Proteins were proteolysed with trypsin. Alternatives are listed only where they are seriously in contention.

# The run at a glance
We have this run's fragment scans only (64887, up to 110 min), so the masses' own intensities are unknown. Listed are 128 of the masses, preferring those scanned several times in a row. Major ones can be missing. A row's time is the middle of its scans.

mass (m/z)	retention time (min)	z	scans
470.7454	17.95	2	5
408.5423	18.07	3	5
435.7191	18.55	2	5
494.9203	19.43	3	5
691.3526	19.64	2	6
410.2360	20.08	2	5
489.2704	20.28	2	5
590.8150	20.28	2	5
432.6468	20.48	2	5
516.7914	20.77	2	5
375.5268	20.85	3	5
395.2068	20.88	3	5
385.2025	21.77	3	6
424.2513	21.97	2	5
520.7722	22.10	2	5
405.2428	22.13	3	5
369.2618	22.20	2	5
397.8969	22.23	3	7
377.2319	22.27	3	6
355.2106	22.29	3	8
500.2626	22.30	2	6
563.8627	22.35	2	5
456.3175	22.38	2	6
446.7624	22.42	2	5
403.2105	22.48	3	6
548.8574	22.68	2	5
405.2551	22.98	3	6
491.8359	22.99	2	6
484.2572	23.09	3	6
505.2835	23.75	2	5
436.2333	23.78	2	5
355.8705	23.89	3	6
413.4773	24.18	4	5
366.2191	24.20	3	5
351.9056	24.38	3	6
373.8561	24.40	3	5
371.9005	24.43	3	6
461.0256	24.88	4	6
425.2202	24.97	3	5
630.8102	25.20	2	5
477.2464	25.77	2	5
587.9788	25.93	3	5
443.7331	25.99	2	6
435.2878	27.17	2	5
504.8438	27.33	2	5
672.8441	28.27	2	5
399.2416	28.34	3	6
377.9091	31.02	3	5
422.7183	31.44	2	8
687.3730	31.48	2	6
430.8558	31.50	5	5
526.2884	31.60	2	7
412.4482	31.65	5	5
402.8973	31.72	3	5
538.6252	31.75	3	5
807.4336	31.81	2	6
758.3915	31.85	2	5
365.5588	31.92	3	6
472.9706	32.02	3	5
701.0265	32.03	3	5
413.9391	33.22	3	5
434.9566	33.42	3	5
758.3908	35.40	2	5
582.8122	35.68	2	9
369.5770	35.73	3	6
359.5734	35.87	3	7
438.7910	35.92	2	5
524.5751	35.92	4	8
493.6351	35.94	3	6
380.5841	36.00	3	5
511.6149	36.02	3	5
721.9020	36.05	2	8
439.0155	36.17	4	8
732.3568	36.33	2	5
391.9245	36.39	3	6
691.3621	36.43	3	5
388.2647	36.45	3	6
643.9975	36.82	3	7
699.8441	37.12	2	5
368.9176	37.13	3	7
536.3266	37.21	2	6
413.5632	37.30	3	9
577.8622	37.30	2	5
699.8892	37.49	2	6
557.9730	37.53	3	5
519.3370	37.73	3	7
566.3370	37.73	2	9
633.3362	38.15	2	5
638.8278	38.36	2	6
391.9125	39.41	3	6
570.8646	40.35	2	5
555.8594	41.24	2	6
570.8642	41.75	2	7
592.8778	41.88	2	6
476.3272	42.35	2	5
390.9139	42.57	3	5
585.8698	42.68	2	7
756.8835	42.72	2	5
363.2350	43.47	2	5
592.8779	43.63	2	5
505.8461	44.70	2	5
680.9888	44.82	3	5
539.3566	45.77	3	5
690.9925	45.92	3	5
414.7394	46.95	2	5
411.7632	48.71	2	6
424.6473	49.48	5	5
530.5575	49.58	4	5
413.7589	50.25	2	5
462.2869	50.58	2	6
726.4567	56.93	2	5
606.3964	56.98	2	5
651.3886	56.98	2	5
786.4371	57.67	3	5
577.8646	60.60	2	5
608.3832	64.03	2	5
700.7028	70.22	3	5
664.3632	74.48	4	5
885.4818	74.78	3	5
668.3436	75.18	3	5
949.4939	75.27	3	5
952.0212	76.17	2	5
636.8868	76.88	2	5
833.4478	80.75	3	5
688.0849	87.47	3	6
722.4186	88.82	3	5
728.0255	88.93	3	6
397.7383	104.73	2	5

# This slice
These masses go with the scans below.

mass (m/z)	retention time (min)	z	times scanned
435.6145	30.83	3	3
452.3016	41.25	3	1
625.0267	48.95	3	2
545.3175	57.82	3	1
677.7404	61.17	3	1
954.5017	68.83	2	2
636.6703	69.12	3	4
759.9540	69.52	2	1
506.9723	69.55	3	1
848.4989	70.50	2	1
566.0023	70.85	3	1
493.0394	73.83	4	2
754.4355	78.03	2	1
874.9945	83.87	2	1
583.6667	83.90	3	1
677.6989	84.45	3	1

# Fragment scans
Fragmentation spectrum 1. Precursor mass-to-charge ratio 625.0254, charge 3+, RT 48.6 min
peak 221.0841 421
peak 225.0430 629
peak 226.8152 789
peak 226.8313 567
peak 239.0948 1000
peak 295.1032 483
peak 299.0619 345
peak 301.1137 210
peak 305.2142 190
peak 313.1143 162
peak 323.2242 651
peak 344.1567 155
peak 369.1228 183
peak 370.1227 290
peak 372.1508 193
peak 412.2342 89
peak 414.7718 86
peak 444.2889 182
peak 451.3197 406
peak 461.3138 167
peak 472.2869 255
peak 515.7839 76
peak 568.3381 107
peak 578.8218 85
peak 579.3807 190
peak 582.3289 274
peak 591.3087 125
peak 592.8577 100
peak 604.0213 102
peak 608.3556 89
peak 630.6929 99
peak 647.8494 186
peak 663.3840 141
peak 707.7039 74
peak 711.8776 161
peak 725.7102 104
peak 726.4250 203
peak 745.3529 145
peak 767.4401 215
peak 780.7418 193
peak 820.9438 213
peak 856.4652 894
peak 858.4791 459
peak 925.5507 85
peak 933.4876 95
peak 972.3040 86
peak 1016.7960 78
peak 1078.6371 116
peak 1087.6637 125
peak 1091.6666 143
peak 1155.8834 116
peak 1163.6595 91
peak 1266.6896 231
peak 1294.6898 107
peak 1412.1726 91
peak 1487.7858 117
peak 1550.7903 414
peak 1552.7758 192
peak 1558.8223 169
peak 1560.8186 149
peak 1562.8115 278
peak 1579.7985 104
Call: (tmtpro)-RPGQISYGMQK(tmtpro) (99%)
Annotation:
tag ion: 305.2142
y_1: 451.3197
b_1: 461.3138
b_6++: 472.2869
y_2: 579.3807
b_8++: 582.3289
b_9++: 647.8494
b_10++: 711.8776
b_4-NH3: 726.4250
y_4: 767.4401
b_6-H2O: 925.5507
b_8: 1163.6595
a_9: 1266.6896
b_9: 1294.6898

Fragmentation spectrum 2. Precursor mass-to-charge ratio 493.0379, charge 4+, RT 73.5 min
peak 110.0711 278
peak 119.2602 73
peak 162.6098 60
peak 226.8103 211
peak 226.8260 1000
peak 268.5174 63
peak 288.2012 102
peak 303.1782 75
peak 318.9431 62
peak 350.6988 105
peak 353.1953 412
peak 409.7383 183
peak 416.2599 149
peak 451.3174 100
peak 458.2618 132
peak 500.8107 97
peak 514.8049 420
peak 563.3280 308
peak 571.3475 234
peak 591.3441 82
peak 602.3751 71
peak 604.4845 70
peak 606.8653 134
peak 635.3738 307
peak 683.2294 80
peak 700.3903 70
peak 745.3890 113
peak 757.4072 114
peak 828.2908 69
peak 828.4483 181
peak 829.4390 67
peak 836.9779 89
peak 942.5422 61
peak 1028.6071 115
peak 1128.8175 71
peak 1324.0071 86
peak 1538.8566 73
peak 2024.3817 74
Call: (tmtpro)-REDIPLLAGHFLQR (99%)
Annotation:
imm(H): 110.0711
y_2: 303.1782
y_5++: 350.6988
b_3++: 353.1953
b_4++: 409.7383
y_3: 416.2599
b_5++: 458.2618
b_6++: 514.8049
y_4: 563.3280
b_7++: 571.3475
b_8++: 606.8653
b_9++: 635.3738
y_5: 700.3903
y_6: 757.4072
y_7: 828.4483
b_6: 1028.6071

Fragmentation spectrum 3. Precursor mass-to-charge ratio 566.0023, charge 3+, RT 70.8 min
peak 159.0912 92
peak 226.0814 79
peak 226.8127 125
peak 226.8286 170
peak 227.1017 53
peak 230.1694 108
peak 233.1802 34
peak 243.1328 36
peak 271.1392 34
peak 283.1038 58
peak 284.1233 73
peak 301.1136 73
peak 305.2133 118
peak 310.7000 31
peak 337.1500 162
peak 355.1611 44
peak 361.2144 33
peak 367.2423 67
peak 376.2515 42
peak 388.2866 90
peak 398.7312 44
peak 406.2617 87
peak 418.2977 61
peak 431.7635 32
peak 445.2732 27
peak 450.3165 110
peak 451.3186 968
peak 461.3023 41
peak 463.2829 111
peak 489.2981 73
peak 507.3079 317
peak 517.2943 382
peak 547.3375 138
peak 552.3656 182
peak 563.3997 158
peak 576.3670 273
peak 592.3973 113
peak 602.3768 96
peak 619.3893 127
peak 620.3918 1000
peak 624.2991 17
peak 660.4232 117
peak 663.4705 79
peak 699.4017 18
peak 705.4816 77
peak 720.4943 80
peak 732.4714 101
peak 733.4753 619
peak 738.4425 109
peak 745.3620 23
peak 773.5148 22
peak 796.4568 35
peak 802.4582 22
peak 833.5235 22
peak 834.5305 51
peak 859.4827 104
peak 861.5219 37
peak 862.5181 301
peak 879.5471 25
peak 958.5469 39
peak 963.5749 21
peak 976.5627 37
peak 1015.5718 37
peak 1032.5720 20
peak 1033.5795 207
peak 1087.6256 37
Call: (tmtpro)-ASIPEGVWTK(tmtpro) (99%)
Annotation:
imm(W): 159.0912
int(PEG): 284.1233
tag ion: 305.2133
y_3-NH3++: 361.2144
b_1: 376.2515
b_2-H2O: 445.2732
y_1: 451.3186
b_2: 463.2829
y_2: 552.3656
b_3: 576.3670
y_3: 738.4425
b_5: 802.4582
b_6: 859.4827
b_7: 958.5469

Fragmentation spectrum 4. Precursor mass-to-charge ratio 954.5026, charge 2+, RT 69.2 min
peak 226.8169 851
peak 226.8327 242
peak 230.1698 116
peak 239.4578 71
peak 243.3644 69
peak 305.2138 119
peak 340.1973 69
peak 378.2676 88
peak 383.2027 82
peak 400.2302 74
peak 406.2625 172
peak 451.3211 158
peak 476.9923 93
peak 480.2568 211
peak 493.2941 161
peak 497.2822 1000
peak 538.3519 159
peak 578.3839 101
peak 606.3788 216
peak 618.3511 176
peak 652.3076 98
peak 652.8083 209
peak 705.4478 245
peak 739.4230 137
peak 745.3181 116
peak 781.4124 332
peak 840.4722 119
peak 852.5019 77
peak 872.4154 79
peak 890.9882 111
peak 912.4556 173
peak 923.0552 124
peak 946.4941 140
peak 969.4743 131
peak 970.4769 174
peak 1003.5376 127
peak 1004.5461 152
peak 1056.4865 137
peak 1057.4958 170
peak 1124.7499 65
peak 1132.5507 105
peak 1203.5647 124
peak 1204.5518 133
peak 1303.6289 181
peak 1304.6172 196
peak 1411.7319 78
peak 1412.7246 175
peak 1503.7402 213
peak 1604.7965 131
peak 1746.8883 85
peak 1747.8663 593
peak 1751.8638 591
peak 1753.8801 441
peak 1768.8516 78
Call: (tmtpro)-TSLVFGQMNEPPGAR (99%)
Annotation:
tag ion: 305.2138
a_1: 378.2676
y_4-NH3: 383.2027
y_4: 400.2302
b_1: 406.2625
y_5-NH3: 480.2568
b_2: 493.2941
y_5: 497.2822
a_3: 578.3839
b_3: 606.3788
b_4: 705.4478
y_10: 1056.4865
y_10 isotope: 1057.4958
y_11: 1203.5647
b_10: 1411.7319
Probably co-isolated: (tmtpro)-QGGAYMGYNGPLSASVYTSNSK(tmtpro) [z=3] - y_1 451.3211, y_2 538.3519, b_4 618.3511, y_4 739.4230, b_5 781.4124, y_5 840.4722, b_6 912.4556, b_7 969.4743, y_6 1003.5376

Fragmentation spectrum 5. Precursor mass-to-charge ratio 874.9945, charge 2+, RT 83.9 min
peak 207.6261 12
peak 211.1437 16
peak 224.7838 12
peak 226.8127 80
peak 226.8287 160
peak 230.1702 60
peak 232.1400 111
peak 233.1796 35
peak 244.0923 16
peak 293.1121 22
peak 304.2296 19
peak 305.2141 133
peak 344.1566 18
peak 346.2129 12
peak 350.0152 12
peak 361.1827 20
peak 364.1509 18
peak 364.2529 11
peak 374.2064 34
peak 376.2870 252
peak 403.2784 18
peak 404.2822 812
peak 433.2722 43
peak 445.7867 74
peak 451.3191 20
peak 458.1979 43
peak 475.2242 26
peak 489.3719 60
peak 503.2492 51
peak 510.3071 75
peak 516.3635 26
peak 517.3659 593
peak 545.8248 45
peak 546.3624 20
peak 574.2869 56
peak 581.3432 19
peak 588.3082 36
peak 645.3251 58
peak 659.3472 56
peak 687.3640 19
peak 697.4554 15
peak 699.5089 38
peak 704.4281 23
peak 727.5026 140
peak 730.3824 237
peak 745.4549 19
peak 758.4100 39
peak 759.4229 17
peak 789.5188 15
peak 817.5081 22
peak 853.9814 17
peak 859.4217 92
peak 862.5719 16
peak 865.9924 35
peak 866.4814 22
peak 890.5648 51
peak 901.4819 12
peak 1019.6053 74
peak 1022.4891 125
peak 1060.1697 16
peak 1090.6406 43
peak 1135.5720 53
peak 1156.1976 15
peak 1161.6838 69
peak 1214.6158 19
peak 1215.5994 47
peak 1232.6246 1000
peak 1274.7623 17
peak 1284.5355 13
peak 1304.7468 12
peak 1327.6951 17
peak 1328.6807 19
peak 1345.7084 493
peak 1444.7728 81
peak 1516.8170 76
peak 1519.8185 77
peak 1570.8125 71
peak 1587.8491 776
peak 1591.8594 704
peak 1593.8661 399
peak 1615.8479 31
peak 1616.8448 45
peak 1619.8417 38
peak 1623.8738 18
Call: (tmtpro)-VLPLYEAALNEGR (99%)
Annotation:
int(LP): 211.1437
y_2: 232.1400
int(NE): 244.0923
int(YE): 293.1121
tag ion: 305.2141
y_3-NH3: 344.1566
y_3: 361.1827
int(YEA): 364.1509
int(PLY): 374.2064
a_1: 376.2870
b_1: 404.2822
y_4-NH3: 458.1979
y_4: 475.2242
a_2: 489.3719
int(PLYE): 503.2492
b_2: 517.3659
int(PLYEA): 574.2869
y_5: 588.3082
int(PLYEAA): 645.3251
y_6: 659.3472
a_4: 699.5089
b_4: 727.5026
y_7: 730.3824
y_8: 859.4217
a_5: 862.5719
parent-H2O++: 865.9924
parent-NH3++: 866.4814
b_5: 890.5648
b_6: 1019.6053
y_9: 1022.4891
b_7: 1090.6406
y_10: 1135.5720
b_8: 1161.6838
y_11-H2O: 1214.6158
y_11-NH3: 1215.5994
y_11: 1232.6246
b_9: 1274.7623
y_12-H2O: 1327.6951
y_12-NH3: 1328.6807
y_12: 1345.7084

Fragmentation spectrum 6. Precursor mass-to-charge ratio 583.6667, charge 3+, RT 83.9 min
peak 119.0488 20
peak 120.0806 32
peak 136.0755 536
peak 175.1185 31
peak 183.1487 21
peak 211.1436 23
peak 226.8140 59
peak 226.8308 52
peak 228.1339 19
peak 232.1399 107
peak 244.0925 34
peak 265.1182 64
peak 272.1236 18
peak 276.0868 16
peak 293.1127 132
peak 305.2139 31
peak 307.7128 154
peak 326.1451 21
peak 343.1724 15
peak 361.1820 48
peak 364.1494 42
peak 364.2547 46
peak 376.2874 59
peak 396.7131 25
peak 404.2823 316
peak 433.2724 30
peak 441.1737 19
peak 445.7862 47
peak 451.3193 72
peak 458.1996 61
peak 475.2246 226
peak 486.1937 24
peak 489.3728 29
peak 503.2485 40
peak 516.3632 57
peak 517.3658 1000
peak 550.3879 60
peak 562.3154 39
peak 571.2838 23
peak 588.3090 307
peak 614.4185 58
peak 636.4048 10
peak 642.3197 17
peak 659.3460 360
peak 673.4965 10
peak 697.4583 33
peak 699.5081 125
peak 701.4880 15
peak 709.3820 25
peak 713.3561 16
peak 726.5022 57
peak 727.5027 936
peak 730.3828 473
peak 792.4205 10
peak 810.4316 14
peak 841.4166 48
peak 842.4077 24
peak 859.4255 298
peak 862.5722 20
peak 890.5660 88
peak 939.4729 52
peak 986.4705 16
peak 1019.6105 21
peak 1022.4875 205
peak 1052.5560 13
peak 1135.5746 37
Same neutral mass as scan 5, at another charge and at about the same time. Shared peaks include that scan's y_3, y_4, y_5, y_6, y_7, y_8, y_9 and y_10.
Call: (tmtpro)-VLPLYEAALNEGR (99%)
Annotation:
imm(Y): 136.0755
y_1: 175.1185
int(LP-CO): 183.1487
int(LP): 211.1436
int(LN): 228.1339
y_2: 232.1399
int(NE): 244.0925
int(YE-CO): 265.1182
int(EAA): 272.1236
int(YE): 293.1127
tag ion: 305.2139
y_3-H2O: 343.1724
y_3: 361.1820
int(YEA): 364.1494
a_1: 376.2874
b_1: 404.2823
y_4-NH3: 458.1996
y_4: 475.2246
a_2: 489.3728
int(PLYE): 503.2485
b_2: 517.3658
y_5-NH3: 571.2838
y_5: 588.3090
b_3: 614.4185
y_6-NH3: 642.3197
y_6: 659.3460
a_4: 699.5081
y_7-NH3: 713.3561
b_4: 727.5027
y_7: 730.3828
y_8-H2O: 841.4166
y_8: 859.4255
a_5: 862.5722
b_5: 890.5660
b_6: 1019.6105
y_9: 1022.4875
y_10: 1135.5746
Probably co-isolated: (tmtpro)-QEFTELFVK(tmtpro) [z=3] - y_1 451.3193, y_2 550.3879, b_2 562.3154, y_3 697.4583, b_3 709.3820, b_4 810.4316, b_5 939.4729, b_6 1052.5560

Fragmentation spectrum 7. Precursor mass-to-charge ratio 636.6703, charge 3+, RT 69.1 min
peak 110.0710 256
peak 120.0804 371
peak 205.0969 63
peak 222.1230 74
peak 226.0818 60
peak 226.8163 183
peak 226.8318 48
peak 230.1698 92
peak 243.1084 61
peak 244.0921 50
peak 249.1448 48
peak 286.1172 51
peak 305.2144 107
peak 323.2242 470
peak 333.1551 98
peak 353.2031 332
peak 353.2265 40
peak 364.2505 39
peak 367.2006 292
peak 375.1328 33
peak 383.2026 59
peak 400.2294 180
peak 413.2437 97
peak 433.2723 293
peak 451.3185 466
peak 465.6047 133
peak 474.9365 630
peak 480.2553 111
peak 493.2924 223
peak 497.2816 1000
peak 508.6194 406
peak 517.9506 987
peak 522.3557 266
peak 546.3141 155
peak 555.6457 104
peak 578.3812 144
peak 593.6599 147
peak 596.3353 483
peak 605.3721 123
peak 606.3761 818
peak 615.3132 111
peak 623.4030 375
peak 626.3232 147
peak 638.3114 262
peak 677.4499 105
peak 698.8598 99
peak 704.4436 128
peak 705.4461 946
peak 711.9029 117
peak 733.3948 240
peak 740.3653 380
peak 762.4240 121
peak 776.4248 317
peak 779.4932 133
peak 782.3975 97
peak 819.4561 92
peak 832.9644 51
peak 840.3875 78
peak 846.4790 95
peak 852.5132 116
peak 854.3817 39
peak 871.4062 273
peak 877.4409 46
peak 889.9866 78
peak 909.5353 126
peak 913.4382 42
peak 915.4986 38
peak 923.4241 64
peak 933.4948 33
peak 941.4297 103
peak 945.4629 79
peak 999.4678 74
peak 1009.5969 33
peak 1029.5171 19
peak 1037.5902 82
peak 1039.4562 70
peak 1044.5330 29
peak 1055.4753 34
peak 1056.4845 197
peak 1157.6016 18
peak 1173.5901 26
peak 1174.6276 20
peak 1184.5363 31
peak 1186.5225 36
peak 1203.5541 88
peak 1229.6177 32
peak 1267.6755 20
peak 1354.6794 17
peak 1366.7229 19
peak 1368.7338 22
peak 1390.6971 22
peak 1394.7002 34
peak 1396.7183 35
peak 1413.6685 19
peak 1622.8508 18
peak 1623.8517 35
Same neutral mass as scan 4, in a different charge state and at about the same time. Recurring here: that scan's b_2, b_3, b_4, y_4, y_5, y_10 and y_11.
Call: (tmtpro)-TSLVFGQMNEPPGAR (99%)
Annotation:
imm(F): 120.0804
y_5++: 249.1448
tag ion: 305.2144
int(FGQ): 333.1551
int(MNE): 375.1328
y_4-NH3: 383.2026
y_4: 400.2294
y_5-NH3: 480.2553
b_2: 493.2924
y_5: 497.2816
a_3: 578.3812
b_3: 606.3761
y_6: 626.3232
a_4: 677.4499
b_4: 705.4461
y_7: 740.3653
b_5: 852.5132
y_8-NH3: 854.3817
y_8: 871.4062
b_6: 909.5353
y_9: 999.4678
a_7: 1009.5969
b_7: 1037.5902
y_10-NH3: 1039.4562
y_10: 1056.4845
y_11-NH3: 1186.5225
y_11: 1203.5541
b_10-NH3: 1394.7002

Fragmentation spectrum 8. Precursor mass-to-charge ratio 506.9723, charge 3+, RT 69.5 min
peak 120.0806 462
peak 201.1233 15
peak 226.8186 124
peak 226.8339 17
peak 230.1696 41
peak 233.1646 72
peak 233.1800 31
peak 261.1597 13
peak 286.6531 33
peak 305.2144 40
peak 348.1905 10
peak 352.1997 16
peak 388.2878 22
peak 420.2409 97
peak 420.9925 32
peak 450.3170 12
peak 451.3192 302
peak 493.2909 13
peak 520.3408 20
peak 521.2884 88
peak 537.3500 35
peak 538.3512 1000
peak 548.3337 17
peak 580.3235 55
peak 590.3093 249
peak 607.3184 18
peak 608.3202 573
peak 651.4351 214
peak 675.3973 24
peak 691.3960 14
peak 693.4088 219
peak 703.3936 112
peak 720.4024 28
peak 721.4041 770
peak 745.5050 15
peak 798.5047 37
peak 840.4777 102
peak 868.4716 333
Call: (tmtpro)-DTSLFISK(tmtpro) (99%)
Annotation:
imm(F): 120.0806
int(SL): 201.1233
int(LF-CO): 233.1646
int(LF): 261.1597
tag ion: 305.2144
int(SLF): 348.1905
b_1: 420.2409
y_1: 451.3192
a_2: 493.2909
y_2-H2O: 520.3408
b_2: 521.2884
y_2: 538.3512
a_3: 580.3235
b_3-H2O: 590.3093
b_3: 608.3202
y_3: 651.4351
a_4: 693.4088
b_4-H2O: 703.3936
b_4: 721.4041
y_4: 798.5047
a_5: 840.4777
b_5: 868.4716

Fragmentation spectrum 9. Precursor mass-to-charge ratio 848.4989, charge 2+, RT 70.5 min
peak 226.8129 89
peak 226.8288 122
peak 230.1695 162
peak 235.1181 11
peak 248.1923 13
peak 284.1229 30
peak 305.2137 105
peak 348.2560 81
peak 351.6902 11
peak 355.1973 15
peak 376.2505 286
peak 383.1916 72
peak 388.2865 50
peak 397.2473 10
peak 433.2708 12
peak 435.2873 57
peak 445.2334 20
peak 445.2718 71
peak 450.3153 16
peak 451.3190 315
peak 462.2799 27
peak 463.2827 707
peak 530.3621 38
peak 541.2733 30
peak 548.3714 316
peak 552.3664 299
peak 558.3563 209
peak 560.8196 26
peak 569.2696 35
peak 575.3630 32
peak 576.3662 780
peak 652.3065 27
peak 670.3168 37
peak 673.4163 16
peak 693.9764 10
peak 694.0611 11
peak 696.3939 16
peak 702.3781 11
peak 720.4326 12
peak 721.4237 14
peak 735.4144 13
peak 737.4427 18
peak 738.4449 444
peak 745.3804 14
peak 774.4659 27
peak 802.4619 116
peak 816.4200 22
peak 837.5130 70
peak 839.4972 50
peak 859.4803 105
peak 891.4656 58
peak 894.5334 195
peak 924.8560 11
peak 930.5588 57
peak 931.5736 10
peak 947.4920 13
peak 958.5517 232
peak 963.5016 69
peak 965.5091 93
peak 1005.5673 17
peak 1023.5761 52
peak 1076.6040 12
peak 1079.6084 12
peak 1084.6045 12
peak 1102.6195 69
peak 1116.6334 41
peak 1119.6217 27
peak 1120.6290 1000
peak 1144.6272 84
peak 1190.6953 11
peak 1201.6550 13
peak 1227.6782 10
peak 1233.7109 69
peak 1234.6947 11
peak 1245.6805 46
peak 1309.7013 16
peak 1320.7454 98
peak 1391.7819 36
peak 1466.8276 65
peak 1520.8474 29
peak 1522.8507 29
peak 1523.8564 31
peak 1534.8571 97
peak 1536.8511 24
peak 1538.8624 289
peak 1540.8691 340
Same neutral mass as scan 3, in a different charge state and at about the same time. The peaks in common include scan 3's b_2, b_3, b_5, b_6, b_7, y_1, y_2 and y_3.
Call: (tmtpro)-ASIPEGVWTK(tmtpro) (99%)
Annotation:
int(PEG): 284.1229
tag ion: 305.2137
a_1: 348.2560
b_1: 376.2505
int(PEGV): 383.1916
a_2: 435.2873
b_2-H2O: 445.2718
y_1: 451.3190
b_2: 463.2827
a_3: 548.3714
y_2: 552.3664
b_3-H2O: 558.3563
y_7++: 560.8196
int(PEGVW): 569.2696
b_3: 576.3662
int(PEGVWT): 670.3168
b_4: 673.4163
y_3-H2O: 720.4326
y_3-NH3: 721.4237
y_3: 738.4449
a_5: 774.4659
b_5: 802.4619
y_4: 837.5130
parent-H2O++: 839.4972
b_6: 859.4803
y_5: 894.5334
a_7: 930.5588
b_7: 958.5517
y_6-H2O: 1005.5673
y_6: 1023.5761
y_7-H2O: 1102.6195
a_8: 1116.6334
y_7: 1120.6290
b_8: 1144.6272
y_8: 1233.7109
b_9: 1245.6805
y_9: 1320.7454

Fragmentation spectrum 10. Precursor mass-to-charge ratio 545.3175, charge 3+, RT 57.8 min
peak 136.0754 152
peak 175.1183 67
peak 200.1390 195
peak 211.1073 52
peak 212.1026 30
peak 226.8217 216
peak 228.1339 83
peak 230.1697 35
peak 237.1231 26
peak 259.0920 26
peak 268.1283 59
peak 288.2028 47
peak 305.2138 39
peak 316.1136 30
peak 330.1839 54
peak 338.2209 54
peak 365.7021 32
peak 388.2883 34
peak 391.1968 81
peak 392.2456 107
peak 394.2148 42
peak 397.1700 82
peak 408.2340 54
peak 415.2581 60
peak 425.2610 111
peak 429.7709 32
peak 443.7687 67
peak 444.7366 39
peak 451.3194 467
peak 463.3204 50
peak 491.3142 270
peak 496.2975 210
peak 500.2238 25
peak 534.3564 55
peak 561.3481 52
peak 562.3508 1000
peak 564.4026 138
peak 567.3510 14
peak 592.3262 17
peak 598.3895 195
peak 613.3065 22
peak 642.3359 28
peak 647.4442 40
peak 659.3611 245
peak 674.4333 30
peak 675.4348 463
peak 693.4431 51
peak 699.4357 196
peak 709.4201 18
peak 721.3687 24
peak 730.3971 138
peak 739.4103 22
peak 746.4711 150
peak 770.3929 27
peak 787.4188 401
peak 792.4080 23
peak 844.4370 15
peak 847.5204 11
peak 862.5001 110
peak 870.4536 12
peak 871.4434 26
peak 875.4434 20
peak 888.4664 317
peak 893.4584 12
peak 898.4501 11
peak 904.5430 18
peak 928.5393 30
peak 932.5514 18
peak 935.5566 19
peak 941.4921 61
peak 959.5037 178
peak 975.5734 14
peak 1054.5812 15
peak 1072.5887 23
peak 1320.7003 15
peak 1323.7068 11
Call: (tmtpro)-SVALATGAYAHIR (99%)
Annotation:
imm(Y): 136.0754
y_1: 175.1183
y_2: 288.2028
tag ion: 305.2138
y_5++: 330.1839
y_6++: 365.7021
b_1: 392.2456
y_7++: 394.2148
y_3-NH3: 408.2340
y_3: 425.2610
y_8++: 444.7366
a_2: 463.3204
b_2: 491.3142
y_4: 496.2975
a_3: 534.3564
b_3: 562.3508
y_5-NH3: 642.3359
a_4: 647.4442
y_5: 659.3611
b_4: 675.4348
y_6: 730.3971
b_5: 746.4711
y_7-NH3: 770.3929
y_7: 787.4188
b_6: 847.5204
y_8-H2O: 870.4536
y_8-NH3: 871.4434
y_8: 888.4664
b_7: 904.5430
y_9-H2O: 941.4921
y_9: 959.5037
b_8: 975.5734
y_10-H2O: 1054.5812
y_10: 1072.5887

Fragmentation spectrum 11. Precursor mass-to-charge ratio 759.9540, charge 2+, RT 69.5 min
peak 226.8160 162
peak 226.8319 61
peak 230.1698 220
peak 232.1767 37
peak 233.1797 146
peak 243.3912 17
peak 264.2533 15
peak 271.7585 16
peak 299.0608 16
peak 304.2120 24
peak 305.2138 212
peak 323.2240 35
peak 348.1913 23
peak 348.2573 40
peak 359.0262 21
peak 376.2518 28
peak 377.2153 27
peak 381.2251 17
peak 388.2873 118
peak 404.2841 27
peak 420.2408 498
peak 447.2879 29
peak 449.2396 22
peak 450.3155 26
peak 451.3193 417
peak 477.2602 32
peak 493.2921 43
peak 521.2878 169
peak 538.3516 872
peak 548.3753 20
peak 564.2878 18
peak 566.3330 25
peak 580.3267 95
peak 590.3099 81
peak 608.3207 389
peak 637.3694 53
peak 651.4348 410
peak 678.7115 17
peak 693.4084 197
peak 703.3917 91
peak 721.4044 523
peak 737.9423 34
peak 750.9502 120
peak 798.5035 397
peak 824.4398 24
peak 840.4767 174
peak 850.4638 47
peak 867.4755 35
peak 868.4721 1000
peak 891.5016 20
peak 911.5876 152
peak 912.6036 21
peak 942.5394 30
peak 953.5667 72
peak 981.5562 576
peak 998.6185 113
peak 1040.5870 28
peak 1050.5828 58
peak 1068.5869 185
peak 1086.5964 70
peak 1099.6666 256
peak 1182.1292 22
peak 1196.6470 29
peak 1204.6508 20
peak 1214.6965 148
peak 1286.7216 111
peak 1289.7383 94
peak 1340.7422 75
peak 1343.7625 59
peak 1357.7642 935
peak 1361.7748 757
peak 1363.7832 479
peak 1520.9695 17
The same neutral mass as scan 8, at another charge and at about the same time. Recurring here: that scan's b_2, b_3, b_4, b_5, y_1, y_2, y_3 and y_4.
Call: (tmtpro)-DTSLFISK(tmtpro) (99%)
Annotation:
tag ion: 305.2138
int(SLF): 348.1913
b_1: 420.2408
y_5-H2O++: 447.2879
int(TSLF): 449.2396
y_1: 451.3193
a_2: 493.2921
b_2: 521.2878
y_2: 538.3516
a_3: 580.3267
b_3-H2O: 590.3099
b_3: 608.3207
y_3: 651.4348
a_4: 693.4084
b_4-H2O: 703.3917
b_4: 721.4044
parent-H2O++: 750.9502
y_4: 798.5035
a_5: 840.4767
b_5-H2O: 850.4638
b_5: 868.4721
y_5: 911.5876
a_6: 953.5667
b_6: 981.5562
y_6: 998.6185
a_7: 1040.5870
b_7-H2O: 1050.5828
b_7: 1068.5869
y_7: 1099.6666

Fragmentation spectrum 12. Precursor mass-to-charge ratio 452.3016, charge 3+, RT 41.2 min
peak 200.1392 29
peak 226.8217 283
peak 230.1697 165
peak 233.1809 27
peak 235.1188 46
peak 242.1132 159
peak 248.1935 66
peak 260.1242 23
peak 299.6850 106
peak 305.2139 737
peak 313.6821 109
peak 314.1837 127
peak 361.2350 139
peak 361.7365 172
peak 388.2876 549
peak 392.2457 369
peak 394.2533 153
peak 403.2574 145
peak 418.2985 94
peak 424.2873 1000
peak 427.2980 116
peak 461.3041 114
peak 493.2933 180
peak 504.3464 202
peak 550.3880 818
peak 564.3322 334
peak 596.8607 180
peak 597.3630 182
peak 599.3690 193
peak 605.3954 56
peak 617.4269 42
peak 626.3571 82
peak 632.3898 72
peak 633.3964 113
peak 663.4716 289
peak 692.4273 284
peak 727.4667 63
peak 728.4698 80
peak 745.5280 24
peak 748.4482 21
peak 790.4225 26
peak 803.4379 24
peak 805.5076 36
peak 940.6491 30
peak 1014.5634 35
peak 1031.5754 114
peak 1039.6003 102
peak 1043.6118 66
Call: STAK(tmtpro)LVK(tmtpro) (80%); else another sequence or form (20%)
Annotation:
b_3-H2O: 242.1132
b_3: 260.1242
tag ion: 305.2139
b_5-H2O++: 394.2533
b_5++: 403.2574
y_2: 550.3880
int(TAK(tmtpro)): 605.3954
int(AK(tmtpro)L): 617.4269
y_3: 663.4716
b_4: 692.4273
b_5: 805.5076

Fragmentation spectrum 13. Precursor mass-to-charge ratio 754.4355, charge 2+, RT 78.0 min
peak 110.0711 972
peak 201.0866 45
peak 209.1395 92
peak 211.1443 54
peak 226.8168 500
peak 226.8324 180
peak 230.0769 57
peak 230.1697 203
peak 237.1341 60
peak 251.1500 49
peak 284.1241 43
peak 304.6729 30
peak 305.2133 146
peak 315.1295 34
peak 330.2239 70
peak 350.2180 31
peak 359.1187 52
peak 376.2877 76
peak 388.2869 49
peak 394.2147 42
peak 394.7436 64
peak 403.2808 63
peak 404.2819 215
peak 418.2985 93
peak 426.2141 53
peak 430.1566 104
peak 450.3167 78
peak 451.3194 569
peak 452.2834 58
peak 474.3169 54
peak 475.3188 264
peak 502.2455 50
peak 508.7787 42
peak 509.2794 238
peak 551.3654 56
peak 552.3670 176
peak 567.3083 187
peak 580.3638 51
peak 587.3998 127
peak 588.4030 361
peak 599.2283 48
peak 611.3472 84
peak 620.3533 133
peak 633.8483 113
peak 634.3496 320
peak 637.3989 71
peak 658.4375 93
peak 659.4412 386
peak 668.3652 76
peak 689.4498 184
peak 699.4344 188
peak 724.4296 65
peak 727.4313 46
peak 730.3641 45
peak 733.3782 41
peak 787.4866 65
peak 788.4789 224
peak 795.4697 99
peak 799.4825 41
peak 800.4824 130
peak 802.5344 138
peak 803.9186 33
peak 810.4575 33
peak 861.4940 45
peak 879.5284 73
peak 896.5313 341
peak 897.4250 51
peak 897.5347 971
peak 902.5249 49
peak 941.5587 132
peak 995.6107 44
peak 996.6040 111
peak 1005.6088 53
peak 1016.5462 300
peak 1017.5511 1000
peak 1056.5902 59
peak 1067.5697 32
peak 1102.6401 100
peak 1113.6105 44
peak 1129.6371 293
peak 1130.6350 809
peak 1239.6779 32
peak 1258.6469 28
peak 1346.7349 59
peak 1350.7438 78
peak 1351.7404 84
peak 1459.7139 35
Call: (tmtpro)-FN(deam)TLFEK(tmtpro) (75%); else another sequence or form (25%)
Annotation:
tag ion: 305.2133
y_1: 451.3194
b_1: 452.2834
b_2: 567.3083
y_2: 580.3638
b_3: 668.3652
y_3: 727.4313
y_5: 941.5587
y_6: 1056.5902

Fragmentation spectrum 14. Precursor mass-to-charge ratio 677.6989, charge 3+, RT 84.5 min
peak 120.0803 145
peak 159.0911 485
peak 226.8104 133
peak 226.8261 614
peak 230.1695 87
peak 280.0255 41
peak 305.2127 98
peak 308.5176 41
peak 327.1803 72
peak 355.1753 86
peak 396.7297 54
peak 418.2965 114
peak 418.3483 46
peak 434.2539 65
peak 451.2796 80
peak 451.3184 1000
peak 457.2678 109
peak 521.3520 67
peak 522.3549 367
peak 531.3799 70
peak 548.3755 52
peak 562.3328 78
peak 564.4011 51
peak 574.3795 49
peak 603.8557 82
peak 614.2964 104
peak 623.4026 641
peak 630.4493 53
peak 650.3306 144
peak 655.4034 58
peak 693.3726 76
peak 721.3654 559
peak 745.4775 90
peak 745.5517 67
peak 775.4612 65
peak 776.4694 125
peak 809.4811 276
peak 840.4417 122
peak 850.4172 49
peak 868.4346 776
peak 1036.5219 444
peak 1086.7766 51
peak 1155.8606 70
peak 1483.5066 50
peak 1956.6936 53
Call: (tmtpro)-EESAFPAWWTAK(tmtpro) (99%)
Annotation:
imm(F): 120.0803
imm(W): 159.0911
tag ion: 305.2127
int(PAW): 355.1753
y_4-NH3++: 396.7297
b_1: 434.2539
y_1: 451.3184
y_2: 522.3549
y_3: 623.4026
b_3: 650.3306
a_4: 693.3726
b_4: 721.3654
y_4: 809.4811
a_5: 840.4417
b_5-H2O: 850.4172
b_5: 868.4346
b_7: 1036.5219

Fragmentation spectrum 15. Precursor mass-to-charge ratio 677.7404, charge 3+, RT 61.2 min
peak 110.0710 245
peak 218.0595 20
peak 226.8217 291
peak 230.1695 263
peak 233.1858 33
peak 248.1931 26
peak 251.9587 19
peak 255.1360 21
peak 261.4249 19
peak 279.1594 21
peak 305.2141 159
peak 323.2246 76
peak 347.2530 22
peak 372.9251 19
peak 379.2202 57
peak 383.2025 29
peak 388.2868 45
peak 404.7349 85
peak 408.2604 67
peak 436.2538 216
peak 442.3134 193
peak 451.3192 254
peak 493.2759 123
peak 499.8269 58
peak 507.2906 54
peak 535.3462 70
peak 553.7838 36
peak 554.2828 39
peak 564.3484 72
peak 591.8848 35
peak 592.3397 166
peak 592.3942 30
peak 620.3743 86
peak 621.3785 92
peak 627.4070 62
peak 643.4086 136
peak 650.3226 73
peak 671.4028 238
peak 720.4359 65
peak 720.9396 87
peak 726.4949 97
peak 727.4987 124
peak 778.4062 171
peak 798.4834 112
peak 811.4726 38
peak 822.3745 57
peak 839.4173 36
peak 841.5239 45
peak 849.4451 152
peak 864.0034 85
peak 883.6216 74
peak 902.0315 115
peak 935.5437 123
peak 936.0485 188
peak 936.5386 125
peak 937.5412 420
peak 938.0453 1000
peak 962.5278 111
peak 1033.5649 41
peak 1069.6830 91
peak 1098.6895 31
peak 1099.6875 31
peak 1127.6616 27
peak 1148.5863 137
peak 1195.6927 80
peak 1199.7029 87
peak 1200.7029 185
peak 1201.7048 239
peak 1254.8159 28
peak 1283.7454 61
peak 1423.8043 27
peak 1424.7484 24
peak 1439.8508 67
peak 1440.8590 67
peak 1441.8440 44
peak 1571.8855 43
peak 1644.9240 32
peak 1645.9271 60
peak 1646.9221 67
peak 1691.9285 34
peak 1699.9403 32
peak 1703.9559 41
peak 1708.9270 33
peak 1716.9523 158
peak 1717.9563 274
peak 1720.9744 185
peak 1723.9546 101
Call: (tmtpro)-MGVGEAIADK(tmtpro)K(tmtpro) (99%)
Annotation:
tag ion: 305.2141
a_1: 408.2604
b_1: 436.2538
y_2++: 442.3134
y_1: 451.3192
b_2: 493.2759
y_3++: 499.8269
y_4++: 535.3462
a_3: 564.3484
y_5++: 591.8848
b_3: 592.3397
y_6++: 627.4070
y_8++: 720.4359
y_8++ isotope: 720.9396
b_5: 778.4062
y_10++: 798.4834
b_6: 849.4451
y_2: 883.6216
b_7: 962.5278
b_8: 1033.5649
y_4: 1069.6830
b_9: 1148.5863

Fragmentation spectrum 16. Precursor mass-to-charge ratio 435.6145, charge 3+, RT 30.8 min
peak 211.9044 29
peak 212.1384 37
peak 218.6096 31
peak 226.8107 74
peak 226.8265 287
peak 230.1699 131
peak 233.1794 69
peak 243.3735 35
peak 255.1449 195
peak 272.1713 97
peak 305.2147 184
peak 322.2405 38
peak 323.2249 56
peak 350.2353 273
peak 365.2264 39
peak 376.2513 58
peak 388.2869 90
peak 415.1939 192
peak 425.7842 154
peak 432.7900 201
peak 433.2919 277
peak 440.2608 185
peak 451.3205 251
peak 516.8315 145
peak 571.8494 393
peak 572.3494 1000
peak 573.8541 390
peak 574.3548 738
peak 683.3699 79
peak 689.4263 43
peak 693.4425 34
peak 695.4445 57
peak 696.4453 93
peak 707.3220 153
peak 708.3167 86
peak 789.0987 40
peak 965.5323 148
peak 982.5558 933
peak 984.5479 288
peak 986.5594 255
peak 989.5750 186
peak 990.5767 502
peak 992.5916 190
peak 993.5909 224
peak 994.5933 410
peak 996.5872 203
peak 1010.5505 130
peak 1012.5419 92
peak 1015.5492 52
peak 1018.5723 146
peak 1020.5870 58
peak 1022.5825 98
Call: (tmtpro)-AGK(tmtpro)PAPR (75%); else another sequence or form (25%)
Annotation:
y_2-NH3: 255.1449
y_2: 272.1713
tag ion: 305.2147
b_1: 376.2513
b_3++: 433.2919
y_4: 440.2608

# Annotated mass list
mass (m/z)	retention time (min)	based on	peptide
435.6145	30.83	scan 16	(tmtpro)-AGK(tmtpro)PAPR (uncertain)
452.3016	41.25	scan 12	STAK(tmtpro)LVK(tmtpro) (uncertain)
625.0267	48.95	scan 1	(tmtpro)-RPGQISYGMQK(tmtpro)
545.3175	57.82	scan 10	(tmtpro)-SVALATGAYAHIR
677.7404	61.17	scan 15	(tmtpro)-MGVGEAIADK(tmtpro)K(tmtpro)
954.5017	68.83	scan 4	(tmtpro)-TSLVFGQMNEPPGAR
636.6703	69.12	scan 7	(tmtpro)-TSLVFGQMNEPPGAR
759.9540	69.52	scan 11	(tmtpro)-DTSLFISK(tmtpro)
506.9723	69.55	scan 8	(tmtpro)-DTSLFISK(tmtpro)
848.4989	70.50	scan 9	(tmtpro)-ASIPEGVWTK(tmtpro)
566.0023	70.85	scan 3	(tmtpro)-ASIPEGVWTK(tmtpro)
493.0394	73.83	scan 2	(tmtpro)-REDIPLLAGHFLQR
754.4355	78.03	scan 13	(tmtpro)-FN(deam)TLFEK(tmtpro) (uncertain)
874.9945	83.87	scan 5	(tmtpro)-VLPLYEAALNEGR
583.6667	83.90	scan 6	(tmtpro)-VLPLYEAALNEGR
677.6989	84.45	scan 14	(tmtpro)-EESAFPAWWTAK(tmtpro)